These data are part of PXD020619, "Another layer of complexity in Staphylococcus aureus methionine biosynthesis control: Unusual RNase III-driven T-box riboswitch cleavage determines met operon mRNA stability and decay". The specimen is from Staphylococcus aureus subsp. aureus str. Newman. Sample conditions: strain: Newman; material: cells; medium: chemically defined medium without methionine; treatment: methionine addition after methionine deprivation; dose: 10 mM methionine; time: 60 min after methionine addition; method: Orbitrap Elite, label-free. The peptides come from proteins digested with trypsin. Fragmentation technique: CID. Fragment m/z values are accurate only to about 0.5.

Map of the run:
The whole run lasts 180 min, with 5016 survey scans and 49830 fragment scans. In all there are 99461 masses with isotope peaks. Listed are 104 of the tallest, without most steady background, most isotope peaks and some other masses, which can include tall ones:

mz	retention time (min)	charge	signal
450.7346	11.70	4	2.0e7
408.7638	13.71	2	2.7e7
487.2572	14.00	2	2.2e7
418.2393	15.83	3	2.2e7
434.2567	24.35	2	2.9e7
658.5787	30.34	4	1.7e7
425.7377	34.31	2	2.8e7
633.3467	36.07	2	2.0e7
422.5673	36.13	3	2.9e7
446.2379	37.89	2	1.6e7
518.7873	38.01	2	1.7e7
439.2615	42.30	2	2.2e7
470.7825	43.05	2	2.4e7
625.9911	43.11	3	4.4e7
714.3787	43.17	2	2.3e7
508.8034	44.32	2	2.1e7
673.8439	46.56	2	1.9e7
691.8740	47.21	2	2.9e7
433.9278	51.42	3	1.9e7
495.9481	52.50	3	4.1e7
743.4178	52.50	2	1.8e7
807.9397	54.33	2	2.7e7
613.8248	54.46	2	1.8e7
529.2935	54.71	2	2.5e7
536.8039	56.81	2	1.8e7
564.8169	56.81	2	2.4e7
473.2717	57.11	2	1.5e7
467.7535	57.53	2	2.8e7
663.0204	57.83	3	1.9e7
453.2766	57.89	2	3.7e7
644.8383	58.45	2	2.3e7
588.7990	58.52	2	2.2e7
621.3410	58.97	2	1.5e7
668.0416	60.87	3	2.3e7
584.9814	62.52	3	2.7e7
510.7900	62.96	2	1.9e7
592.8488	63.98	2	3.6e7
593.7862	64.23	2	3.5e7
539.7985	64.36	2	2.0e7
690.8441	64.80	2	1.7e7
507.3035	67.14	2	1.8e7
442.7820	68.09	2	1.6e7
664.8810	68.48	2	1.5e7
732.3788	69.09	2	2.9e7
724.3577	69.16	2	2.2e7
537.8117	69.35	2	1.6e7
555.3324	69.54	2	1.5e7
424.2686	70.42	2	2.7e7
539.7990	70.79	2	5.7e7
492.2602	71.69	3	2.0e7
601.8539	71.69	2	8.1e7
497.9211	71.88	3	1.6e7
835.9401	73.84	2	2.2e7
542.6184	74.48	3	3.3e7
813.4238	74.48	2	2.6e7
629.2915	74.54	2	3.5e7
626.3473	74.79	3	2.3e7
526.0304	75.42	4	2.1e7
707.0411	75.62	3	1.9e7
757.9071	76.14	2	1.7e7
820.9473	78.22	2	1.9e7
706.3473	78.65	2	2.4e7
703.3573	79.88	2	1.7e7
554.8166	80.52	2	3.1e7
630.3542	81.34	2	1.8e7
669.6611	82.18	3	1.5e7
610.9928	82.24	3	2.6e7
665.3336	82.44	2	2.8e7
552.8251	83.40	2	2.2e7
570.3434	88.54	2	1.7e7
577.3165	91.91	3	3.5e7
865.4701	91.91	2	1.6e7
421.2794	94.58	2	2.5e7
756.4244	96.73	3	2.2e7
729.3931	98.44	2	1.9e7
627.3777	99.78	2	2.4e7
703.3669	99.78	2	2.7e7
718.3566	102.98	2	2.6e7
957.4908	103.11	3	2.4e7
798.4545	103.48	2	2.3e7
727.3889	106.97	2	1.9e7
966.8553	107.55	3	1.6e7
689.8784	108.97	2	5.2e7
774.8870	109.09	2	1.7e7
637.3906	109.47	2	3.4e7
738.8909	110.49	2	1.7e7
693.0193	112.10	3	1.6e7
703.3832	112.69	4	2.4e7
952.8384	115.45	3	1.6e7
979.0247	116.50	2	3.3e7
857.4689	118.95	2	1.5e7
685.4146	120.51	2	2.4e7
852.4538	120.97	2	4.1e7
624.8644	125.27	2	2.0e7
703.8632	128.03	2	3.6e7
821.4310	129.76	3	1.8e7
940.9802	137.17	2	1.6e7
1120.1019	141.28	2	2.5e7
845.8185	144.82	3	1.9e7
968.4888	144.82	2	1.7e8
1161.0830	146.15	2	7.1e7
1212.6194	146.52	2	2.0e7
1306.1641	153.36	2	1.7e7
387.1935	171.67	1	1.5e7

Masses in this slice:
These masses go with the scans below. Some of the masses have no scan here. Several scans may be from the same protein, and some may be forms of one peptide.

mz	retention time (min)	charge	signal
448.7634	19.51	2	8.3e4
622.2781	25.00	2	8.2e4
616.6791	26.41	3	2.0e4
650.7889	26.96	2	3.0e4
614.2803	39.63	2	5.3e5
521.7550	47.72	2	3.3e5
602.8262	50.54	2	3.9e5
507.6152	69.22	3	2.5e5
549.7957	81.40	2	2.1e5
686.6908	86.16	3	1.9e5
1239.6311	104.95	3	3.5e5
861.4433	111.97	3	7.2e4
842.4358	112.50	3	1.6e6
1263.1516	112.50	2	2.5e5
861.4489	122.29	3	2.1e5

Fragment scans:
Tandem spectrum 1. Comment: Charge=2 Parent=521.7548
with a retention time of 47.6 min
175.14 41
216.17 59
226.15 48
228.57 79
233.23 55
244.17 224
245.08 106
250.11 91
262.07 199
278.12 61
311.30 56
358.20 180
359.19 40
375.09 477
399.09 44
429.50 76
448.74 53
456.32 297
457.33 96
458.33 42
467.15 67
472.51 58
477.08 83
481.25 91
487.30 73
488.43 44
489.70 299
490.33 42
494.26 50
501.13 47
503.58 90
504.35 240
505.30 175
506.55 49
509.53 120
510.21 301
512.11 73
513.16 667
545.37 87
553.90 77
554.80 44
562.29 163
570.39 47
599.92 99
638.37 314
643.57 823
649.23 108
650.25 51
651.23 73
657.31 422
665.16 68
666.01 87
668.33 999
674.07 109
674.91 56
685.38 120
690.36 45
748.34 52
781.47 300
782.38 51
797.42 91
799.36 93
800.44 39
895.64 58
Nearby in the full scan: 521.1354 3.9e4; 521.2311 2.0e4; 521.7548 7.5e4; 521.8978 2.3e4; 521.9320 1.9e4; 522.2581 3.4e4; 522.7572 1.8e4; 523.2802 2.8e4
Ion assignments:
- 668.33: y5
- 513.16: p-H2O 2+
- 375.09: b3
- 781.47: y6
- 244.17: y2
- 262.07: b2
- 358.20: y3
- 685.38: b5
- 799.36: b6
- 651.23: y5-NH3
- 494.26: a4
- 226.15: y2-H2O
- 359.19: y3 isotope
- 800.44: b6 isotope
Suggested sequence: M[+15.9949]NLFYNPK
Confidence: 99%
Source protein: Uncharacterized protein (NWMN_1635, A0A0H3KDC8)

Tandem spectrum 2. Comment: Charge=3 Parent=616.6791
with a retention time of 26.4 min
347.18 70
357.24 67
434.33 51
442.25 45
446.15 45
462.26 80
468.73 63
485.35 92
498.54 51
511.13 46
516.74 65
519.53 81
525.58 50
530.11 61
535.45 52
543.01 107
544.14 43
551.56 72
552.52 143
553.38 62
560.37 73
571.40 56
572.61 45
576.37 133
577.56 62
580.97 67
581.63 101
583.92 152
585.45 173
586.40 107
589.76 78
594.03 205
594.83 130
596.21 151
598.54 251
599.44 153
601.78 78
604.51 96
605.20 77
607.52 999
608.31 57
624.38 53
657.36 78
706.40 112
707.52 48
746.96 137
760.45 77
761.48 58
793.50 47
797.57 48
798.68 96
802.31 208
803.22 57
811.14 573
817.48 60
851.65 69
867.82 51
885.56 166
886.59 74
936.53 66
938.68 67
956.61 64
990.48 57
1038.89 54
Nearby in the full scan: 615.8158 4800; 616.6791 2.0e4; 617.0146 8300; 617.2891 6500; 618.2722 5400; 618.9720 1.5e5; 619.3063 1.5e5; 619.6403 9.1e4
Ion assignments:
- 811.14: y14 2+
- 585.45: b5
- 583.92: y15 3+
- 746.96: y13 2+
- 706.40: y6
- 519.53: y9 2+
- 657.36: b12 2+
- 851.65: b15 2+
- 936.53: y8
- 468.73: y8 2+
- 707.52: y6 isotope
- 793.50: b7-H2O
Suggested sequence: VKQTQLLTTEGNYKPK
Confidence: 99%
Source protein: Uncharacterized protein (tmk, A0A0H3K732)

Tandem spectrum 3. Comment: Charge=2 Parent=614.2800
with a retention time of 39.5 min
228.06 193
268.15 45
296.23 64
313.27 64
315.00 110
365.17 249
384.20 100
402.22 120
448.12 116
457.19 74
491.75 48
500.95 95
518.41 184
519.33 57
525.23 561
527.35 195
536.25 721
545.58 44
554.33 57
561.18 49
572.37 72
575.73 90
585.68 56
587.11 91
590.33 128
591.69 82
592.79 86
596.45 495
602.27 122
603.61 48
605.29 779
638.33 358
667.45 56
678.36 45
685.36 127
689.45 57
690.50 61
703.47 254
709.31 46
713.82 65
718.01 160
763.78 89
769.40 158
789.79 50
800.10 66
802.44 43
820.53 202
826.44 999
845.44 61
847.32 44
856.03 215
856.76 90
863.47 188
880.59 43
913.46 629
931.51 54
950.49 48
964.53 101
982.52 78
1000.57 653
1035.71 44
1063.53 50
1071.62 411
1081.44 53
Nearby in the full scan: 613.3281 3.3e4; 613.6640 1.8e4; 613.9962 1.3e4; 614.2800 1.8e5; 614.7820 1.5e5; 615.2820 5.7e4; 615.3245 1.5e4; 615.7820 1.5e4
Ion assignments:
- 826.44: y7
- 605.29: p-H2O 2+
- 536.25: y10 2+
- 1000.57: y9
- 913.46: y8
- 525.23: y4
- 1071.62: y10
- 638.33: y5
- 703.47: b8
- 365.17: y3
- 527.35: y10-H2O 2+
- 228.06: b3
- 863.47: b9
- 769.40: y6
- 590.33: b7
- 685.36: b8-H2O
- 402.22: b5
- 384.20: b5-H2O
- 500.95: y9 2+
- 982.52: y9-H2O
- 457.19: y8 2+
- 572.37: b7-H2O
- 845.44: b9-H2O
- 1081.44: b11
- 1063.53: b11-H2O
- 950.49: b10
Suggested sequence: GVASSGMIC[+57.0215]SMK
Confidence: 99%
Source protein: Uncharacterized protein (NWMN_1635, A0A0H3KDC8)

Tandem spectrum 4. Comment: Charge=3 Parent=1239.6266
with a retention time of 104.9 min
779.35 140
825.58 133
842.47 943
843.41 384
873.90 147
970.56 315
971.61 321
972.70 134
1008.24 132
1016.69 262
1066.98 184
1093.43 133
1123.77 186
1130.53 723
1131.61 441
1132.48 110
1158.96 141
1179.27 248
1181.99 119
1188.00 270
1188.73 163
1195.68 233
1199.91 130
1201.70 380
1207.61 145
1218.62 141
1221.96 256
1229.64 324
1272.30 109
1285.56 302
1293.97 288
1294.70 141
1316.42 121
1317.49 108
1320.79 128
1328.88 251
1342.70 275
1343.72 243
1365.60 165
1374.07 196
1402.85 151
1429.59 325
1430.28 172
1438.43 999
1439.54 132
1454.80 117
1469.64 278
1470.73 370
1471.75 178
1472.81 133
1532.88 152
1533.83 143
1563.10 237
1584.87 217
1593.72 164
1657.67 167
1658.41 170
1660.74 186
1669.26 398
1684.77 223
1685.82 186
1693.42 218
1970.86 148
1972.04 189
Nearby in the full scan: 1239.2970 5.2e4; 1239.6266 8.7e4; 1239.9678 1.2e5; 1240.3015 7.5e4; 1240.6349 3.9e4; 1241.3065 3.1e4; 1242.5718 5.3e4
Ion assignments:
- 1438.43: b27 2+
- 842.47: y8
- 1130.53: y11
- 1131.61: y11 isotope
- 1669.26: y32 2+
- 843.41: y8 isotope
- 1201.70: y34 3+
- 1229.64: y12
- 970.56: y10
- 1342.70: y13
- 1188.00: b22 2+
- 1016.69: b19 2+
- 1179.27: b22-H2O 2+
- 1343.72: y13 isotope
- 1563.10: y30 2+
- 1693.42: b32 2+
- 1584.87: y15
- 1374.07: b25 2+
- 1123.77: b21 2+
- 1066.98: b20 2+
- 1471.75: y14
- 1532.88: b14
- 1402.85: b26 2+
- 1533.83: b14 isotope
- 779.35: b7
- 1472.81: y14 isotope
- 1093.43: y21 2+
- 1199.91: y23 2+
Suggested sequence: DKHPDADKLSVLNVNVGNDTLQ[+0.9840]IVC[+57.0215]GAPNVEAGQK
Confidence: 70%
Could also be: DKHPDADKLSVLN[+0.9840]VNVGNDTLQIVC[+57.0215]GAPNVEAGQK (10%); DKHPDADKLSVLNVN[+0.9840]VGNDTLQIVC[+57.0215]GAPNVEAGQK (5%)
Source protein: Uncharacterized protein (NWMN_1635, A0A0H3KDC8)

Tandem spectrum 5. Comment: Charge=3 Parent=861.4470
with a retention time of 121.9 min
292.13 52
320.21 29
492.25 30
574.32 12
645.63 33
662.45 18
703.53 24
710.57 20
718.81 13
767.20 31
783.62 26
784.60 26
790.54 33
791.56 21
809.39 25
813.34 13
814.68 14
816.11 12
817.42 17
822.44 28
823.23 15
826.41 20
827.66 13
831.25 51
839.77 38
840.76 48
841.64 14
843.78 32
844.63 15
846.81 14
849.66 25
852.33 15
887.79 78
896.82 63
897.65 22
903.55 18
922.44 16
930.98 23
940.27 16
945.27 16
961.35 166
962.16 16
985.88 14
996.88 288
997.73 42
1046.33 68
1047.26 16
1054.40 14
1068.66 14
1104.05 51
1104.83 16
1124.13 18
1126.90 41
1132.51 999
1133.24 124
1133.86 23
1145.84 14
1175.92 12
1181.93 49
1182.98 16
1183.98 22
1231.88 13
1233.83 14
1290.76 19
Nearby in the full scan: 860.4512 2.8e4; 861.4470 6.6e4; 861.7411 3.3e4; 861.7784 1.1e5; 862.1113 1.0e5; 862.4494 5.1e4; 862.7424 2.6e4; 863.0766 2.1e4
Ion assignments:
- 1132.51: y20 2+
- 996.88: y17 2+
- 961.35: y16 2+
- 887.79: y15 2+
- 1046.33: y18 2+
- 292.13: a2
- 831.25: y14 2+
- 1181.93: y21 2+
- 767.20: y13 2+
- 492.25: b4
- 320.21: b2
- 809.39: b7
- 710.57: y12 2+
Suggested sequence: [+57.0215]-YVGDVAFLQIEPVEGELNYNKK
Confidence: 80%
Could also be: other (20%)
Source protein: Uncharacterized protein (NWMN_1635, A0A0H3KDC8), if the peptide is right

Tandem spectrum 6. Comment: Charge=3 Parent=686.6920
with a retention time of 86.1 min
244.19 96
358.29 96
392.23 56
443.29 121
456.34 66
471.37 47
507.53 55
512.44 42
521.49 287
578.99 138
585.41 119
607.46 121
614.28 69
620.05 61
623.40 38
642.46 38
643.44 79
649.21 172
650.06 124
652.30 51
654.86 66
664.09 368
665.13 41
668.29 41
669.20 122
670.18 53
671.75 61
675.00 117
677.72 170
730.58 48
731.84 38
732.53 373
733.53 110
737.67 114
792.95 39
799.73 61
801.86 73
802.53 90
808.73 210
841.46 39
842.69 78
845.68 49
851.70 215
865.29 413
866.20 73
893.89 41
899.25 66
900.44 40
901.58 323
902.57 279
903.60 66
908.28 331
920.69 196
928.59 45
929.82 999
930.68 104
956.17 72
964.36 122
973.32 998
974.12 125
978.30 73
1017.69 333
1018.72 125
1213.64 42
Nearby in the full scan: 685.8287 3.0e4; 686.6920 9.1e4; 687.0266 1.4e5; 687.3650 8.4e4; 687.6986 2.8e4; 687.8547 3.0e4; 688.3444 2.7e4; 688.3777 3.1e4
Ion assignments:
- 973.32: y17 2+
- 865.29: y15 2+
- 732.53: b13 2+
- 664.09: b12 2+
- 908.28: y16 2+
- 808.73: y14 2+
- 649.21: y17 3+
- 443.29: b4
- 668.29: b6-NH3
Suggested sequence: LESLNQEEAISLHVPGH[+57.0215]K
Confidence: 25%
Could also be: LESLNQEEAISLH[+57.0215]VPGHK (10%); other (65%)
Source protein: Uncharacterized protein (tmk, A0A0H3K732), if the peptide is right

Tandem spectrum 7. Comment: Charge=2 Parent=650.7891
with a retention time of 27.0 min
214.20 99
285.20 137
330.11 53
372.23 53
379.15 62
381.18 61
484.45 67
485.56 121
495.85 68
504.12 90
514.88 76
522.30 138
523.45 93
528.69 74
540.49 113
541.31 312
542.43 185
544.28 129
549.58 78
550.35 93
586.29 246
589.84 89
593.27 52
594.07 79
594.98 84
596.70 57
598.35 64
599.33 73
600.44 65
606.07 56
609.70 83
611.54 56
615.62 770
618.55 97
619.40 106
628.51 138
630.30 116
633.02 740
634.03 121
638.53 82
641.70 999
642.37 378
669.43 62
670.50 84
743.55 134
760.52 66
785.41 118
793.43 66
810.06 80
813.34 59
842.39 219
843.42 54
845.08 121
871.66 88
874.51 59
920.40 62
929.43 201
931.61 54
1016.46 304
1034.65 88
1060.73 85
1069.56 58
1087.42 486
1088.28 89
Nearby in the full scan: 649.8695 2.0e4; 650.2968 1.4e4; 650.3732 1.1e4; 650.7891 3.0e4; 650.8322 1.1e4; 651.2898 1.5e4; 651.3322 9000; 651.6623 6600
Ion assignments:
- 641.70: p-H2O 2+
- 1087.42: y10
- 541.31: y4
- 1016.46: y9
- 842.39: y7
- 929.43: y8
- 285.20: b3
- 544.28: y10 2+
- 785.41: y6
- 214.20: b2
- 1088.28: y10 isotope
- 760.52: b8
- 920.40: b9
- 381.18: y3
- 1069.56: y10-H2O
- 843.42: y7 isotope
- 372.23: b4
Suggested sequence: [+57.0215]-GVASSGMIC[+57.0215]SM[+15.9949]K
Confidence: 75%
Could also be: other (25%)
Source protein: Uncharacterized protein (NWMN_1635, A0A0H3KDC8), if the peptide is right

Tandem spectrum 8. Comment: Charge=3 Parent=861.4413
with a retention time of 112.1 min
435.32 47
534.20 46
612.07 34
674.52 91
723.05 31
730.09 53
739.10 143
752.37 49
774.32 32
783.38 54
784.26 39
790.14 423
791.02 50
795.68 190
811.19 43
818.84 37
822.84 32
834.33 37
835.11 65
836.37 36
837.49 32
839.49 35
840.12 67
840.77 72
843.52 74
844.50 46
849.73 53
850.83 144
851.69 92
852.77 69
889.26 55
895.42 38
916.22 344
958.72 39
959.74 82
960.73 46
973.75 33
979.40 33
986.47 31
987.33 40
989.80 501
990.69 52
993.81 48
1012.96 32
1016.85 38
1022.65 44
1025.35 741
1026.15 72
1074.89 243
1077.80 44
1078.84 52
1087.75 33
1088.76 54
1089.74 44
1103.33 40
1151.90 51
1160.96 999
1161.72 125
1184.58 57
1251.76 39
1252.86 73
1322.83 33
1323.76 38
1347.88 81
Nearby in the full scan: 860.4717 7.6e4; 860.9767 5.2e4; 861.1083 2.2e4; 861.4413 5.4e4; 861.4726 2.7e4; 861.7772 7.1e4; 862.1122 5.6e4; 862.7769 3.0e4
Ion assignments:
- 1160.96: y20 2+
- 1025.35: y17 2+
- 989.80: y16 2+
- 916.22: y15 2+
- 1074.89: y18 2+
- 795.68: y13 2+
- 850.83: y14-H2O 2+ or y14-NH3 2+
- 739.10: y12 2+
- 674.52: y11 2+
- 1347.88: y11
- 752.37: b7
- 435.32: b4
- 534.20: b5
- 1022.65: y8
- 836.37: y6
Suggested sequence: YVGDVAFLQIEPVEGELNYNK[+57.0215]K
Confidence: 60%
Could also be: YVGDVAFLQIEPVEGELNYNKK[+57.0215] (5%); other (35%)
Source protein: Uncharacterized protein (NWMN_1635, A0A0H3KDC8), if the peptide is right

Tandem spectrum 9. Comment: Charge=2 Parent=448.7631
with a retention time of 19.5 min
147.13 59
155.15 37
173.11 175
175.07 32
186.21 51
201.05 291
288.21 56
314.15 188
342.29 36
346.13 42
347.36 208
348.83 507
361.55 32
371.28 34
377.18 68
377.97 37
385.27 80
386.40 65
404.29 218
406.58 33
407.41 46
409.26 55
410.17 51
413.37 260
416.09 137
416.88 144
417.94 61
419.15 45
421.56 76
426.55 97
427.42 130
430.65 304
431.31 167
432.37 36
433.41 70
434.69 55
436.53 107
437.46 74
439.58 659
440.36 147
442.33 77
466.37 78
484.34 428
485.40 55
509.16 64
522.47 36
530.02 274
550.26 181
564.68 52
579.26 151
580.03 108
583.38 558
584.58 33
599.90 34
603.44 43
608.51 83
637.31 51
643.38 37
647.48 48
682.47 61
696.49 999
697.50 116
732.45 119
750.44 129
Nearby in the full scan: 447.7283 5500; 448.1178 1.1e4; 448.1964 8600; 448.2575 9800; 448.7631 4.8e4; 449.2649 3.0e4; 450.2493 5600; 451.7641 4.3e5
Ion assignments:
- 696.49: y6
- 439.58: p-H2O 2+
- 583.38: y5
- 348.83: y6 2+
- 484.34: y4
- 201.05: b2
- 413.37: b4 or y7 2+
- 347.36: y3
- 314.15: b3
- 550.26: b5
- 173.11: a2
- 750.44: b7
- 732.45: b7-H2O
- 697.50: y6 isotope
- 466.37: y4-H2O
- 147.13: y1
- 485.40: y4 isotope
- 637.31: b6
Suggested sequence: AELVHSIK
Confidence: 99%
Source protein: Isoprenyl transferase (uppS, P60476)

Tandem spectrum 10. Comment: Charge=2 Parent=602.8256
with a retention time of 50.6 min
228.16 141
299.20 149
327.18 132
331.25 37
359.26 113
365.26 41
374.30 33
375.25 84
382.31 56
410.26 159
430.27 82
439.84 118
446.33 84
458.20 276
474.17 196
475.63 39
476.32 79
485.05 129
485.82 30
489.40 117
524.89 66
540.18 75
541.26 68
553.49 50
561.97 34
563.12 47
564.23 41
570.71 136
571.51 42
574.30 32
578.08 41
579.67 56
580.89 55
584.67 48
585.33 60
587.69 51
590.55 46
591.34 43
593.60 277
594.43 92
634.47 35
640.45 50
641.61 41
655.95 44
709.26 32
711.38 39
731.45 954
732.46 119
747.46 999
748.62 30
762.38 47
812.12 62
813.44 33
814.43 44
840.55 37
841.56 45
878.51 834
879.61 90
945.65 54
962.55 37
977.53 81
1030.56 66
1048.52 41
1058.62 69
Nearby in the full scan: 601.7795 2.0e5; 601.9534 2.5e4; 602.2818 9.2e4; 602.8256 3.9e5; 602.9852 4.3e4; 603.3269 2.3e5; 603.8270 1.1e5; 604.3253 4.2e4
Ion assignments:
- 747.46: y7
- 878.51: y8
- 593.60: p-H2O 2+
- 458.20: b5
- 299.20: a4
- 228.16: b3
- 327.18: b4
- 439.84: y8 2+
- 489.40: y9 2+
- 359.26: y3
- 879.61: y8 isotope
- 430.27: a5
- 977.53: y9
- 1058.62: b11
- 524.89: y10 2+
- 1048.52: y10
- 374.30: y7 2+
- 748.62: y7 isotope
Suggested sequence: VGAVMPSGM[+15.9949]VIK
Confidence: 65%
Could also be: VGAVM[+15.9949]PSGMVIK (35%)
Source protein: Uncharacterized protein (NWMN_1635, A0A0H3KDC8)

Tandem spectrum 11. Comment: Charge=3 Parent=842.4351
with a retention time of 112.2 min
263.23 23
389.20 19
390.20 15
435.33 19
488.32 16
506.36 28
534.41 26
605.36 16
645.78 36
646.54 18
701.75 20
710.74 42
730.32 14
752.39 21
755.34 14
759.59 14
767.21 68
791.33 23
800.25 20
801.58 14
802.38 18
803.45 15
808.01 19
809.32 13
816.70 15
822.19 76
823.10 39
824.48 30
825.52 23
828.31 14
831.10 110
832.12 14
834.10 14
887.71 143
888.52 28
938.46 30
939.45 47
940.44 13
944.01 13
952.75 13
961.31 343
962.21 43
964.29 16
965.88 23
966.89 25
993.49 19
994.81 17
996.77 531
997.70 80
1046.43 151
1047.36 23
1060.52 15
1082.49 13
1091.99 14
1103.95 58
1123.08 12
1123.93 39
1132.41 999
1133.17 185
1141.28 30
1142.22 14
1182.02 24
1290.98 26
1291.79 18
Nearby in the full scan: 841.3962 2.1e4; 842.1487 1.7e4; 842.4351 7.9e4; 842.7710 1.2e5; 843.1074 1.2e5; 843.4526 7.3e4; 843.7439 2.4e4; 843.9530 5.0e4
Ion assignments:
- 1132.41: y20 2+
- 996.77: y17 2+
- 961.31: y16 2+
- 1046.43: y18 2+
- 887.71: y15 2+
- 831.10: y14 2+
- 767.21: y13 2+
- 645.78: y11 2+
- 263.23: b2
- 752.39: b7
Suggested sequence: YVGDVAFLQIEPVEGELNYNKK
Confidence: 99%
Source protein: Uncharacterized protein (NWMN_1635, A0A0H3KDC8)

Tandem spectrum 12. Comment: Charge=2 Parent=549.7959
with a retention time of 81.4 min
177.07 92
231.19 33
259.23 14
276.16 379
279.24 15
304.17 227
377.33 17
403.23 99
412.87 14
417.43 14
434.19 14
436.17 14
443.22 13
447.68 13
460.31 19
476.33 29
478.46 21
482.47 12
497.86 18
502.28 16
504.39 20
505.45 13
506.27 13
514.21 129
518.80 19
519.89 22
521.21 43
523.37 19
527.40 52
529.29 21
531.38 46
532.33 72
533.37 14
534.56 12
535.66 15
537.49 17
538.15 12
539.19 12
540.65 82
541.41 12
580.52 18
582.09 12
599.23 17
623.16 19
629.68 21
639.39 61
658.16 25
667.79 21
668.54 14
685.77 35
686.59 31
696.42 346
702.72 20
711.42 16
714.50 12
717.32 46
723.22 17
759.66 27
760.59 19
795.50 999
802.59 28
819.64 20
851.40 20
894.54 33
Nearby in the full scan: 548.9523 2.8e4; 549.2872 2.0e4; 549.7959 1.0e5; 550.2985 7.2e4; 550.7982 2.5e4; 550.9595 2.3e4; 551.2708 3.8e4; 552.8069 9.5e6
Ion assignments:
- 795.50: y7
- 276.16: a2
- 696.42: y6
- 304.17: b2
- 403.23: b3
- 177.07: a1
- 540.65: p-H2O 2+
- 639.39: y5
- 894.54: y8
- 231.19: y2-NH3
- 476.33: y4
- 851.40: b7
Suggested sequence: [+57.0215]-FVVGYVETK
Confidence: 85%
Could also be: other (15%)
Source protein: Uncharacterized protein (NWMN_1635, A0A0H3KDC8)

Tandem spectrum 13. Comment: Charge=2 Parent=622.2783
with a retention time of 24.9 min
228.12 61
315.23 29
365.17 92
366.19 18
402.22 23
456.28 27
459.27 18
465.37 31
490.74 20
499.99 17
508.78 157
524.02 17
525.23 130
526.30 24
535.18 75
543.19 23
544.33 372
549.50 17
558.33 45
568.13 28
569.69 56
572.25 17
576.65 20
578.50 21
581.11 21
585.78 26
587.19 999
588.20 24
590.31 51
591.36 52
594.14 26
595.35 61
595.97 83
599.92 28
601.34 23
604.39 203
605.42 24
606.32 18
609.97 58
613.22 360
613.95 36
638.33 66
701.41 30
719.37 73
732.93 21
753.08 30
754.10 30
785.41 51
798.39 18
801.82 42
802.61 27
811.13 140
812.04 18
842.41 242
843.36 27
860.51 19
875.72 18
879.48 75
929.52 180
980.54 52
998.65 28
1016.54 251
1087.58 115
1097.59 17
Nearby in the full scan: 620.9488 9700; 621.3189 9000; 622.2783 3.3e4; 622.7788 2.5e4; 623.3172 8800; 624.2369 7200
Compared with scan 3, the neutral mass is about 16.00 Da heavier. Recurring here: scan 3's b3, b5, y3, y4 and y5. Moved by the same mass: that scan's b8 to 719.37, b9 to 879.48, y6 to 785.41, y7 to 842.41, y8 to 929.52.
Ion assignments:
- 544.33: y10 2+
- 613.22: p-H2O 2+
- 1016.54: y9
- 842.41: y7
- 929.52: y8
- 508.78: y9 2+
- 525.23: y4
- 1087.58: y10
- 365.17: y3
- 879.48: b9
- 719.37: b8
- 638.33: y5
- 228.12: b3
- 785.41: y6
- 465.37: y8 2+
- 701.41: b8-H2O
- 315.23: b4
- 843.36: y7 isotope
- 526.30: y4 isotope
- 402.22: b5
- 459.27: b6
- 366.19: y3 isotope
Suggested sequence: GVASSGM[+15.9949]IC[+57.0215]SMK
Confidence: 99%
Source protein: Uncharacterized protein (NWMN_1635, A0A0H3KDC8)

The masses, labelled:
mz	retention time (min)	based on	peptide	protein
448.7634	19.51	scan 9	AELVHSIK	uppS
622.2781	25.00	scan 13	GVASSGM[+15.9949]IC[+57.0215]SMK	Uncharacterized protein (A0A0H3KDC8)
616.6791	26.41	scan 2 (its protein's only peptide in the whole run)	VKQTQLLTTEGNYKPK	tmk (rests on one peptide)
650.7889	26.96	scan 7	[+57.0215]-GVASSGMIC[+57.0215]SM[+15.9949]K (uncertain)	Uncharacterized protein (A0A0H3KDC8), if the peptide is right
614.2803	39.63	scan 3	GVASSGMIC[+57.0215]SMK	Uncharacterized protein (A0A0H3KDC8)
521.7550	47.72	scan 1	M[+15.9949]NLFYNPK	Uncharacterized protein (A0A0H3KDC8)
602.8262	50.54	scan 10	VGAVMPSGM[+15.9949]VIK (site uncertain)	Uncharacterized protein (A0A0H3KDC8)
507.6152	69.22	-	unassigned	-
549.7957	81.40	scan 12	[+57.0215]-FVVGYVETK	Uncharacterized protein (A0A0H3KDC8)
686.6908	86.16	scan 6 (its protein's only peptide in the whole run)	LESLNQEEAISLHVPGH[+57.0215]K (only a guess)	tmk, if the peptide is right (rests on one peptide)
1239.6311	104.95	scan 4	DKHPDADKLSVLNVNVGNDTLQ[+0.9840]IVC[+57.0215]GAPNVEAGQK (site uncertain)	Uncharacterized protein (A0A0H3KDC8)
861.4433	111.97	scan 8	YVGDVAFLQIEPVEGELNYNK[+57.0215]K (uncertain)	Uncharacterized protein (A0A0H3KDC8), if the peptide is right
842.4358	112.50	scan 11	YVGDVAFLQIEPVEGELNYNKK	Uncharacterized protein (A0A0H3KDC8)
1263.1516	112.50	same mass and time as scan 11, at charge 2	YVGDVAFLQIEPVEGELNYNKK	Uncharacterized protein (A0A0H3KDC8)
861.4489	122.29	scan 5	[+57.0215]-YVGDVAFLQIEPVEGELNYNKK (uncertain)	Uncharacterized protein (A0A0H3KDC8), if the peptide is right

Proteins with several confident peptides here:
- Scans 1, 3, 4, 10, 11, 12 and 13: 6 peptides of Uncharacterized protein (NWMN_1635, A0A0H3KDC8). These scans cover residues 1-30, 93-136, 142-153 and 159-170 of its 198 residues. Scans 5, 7 and 8 may belong here too.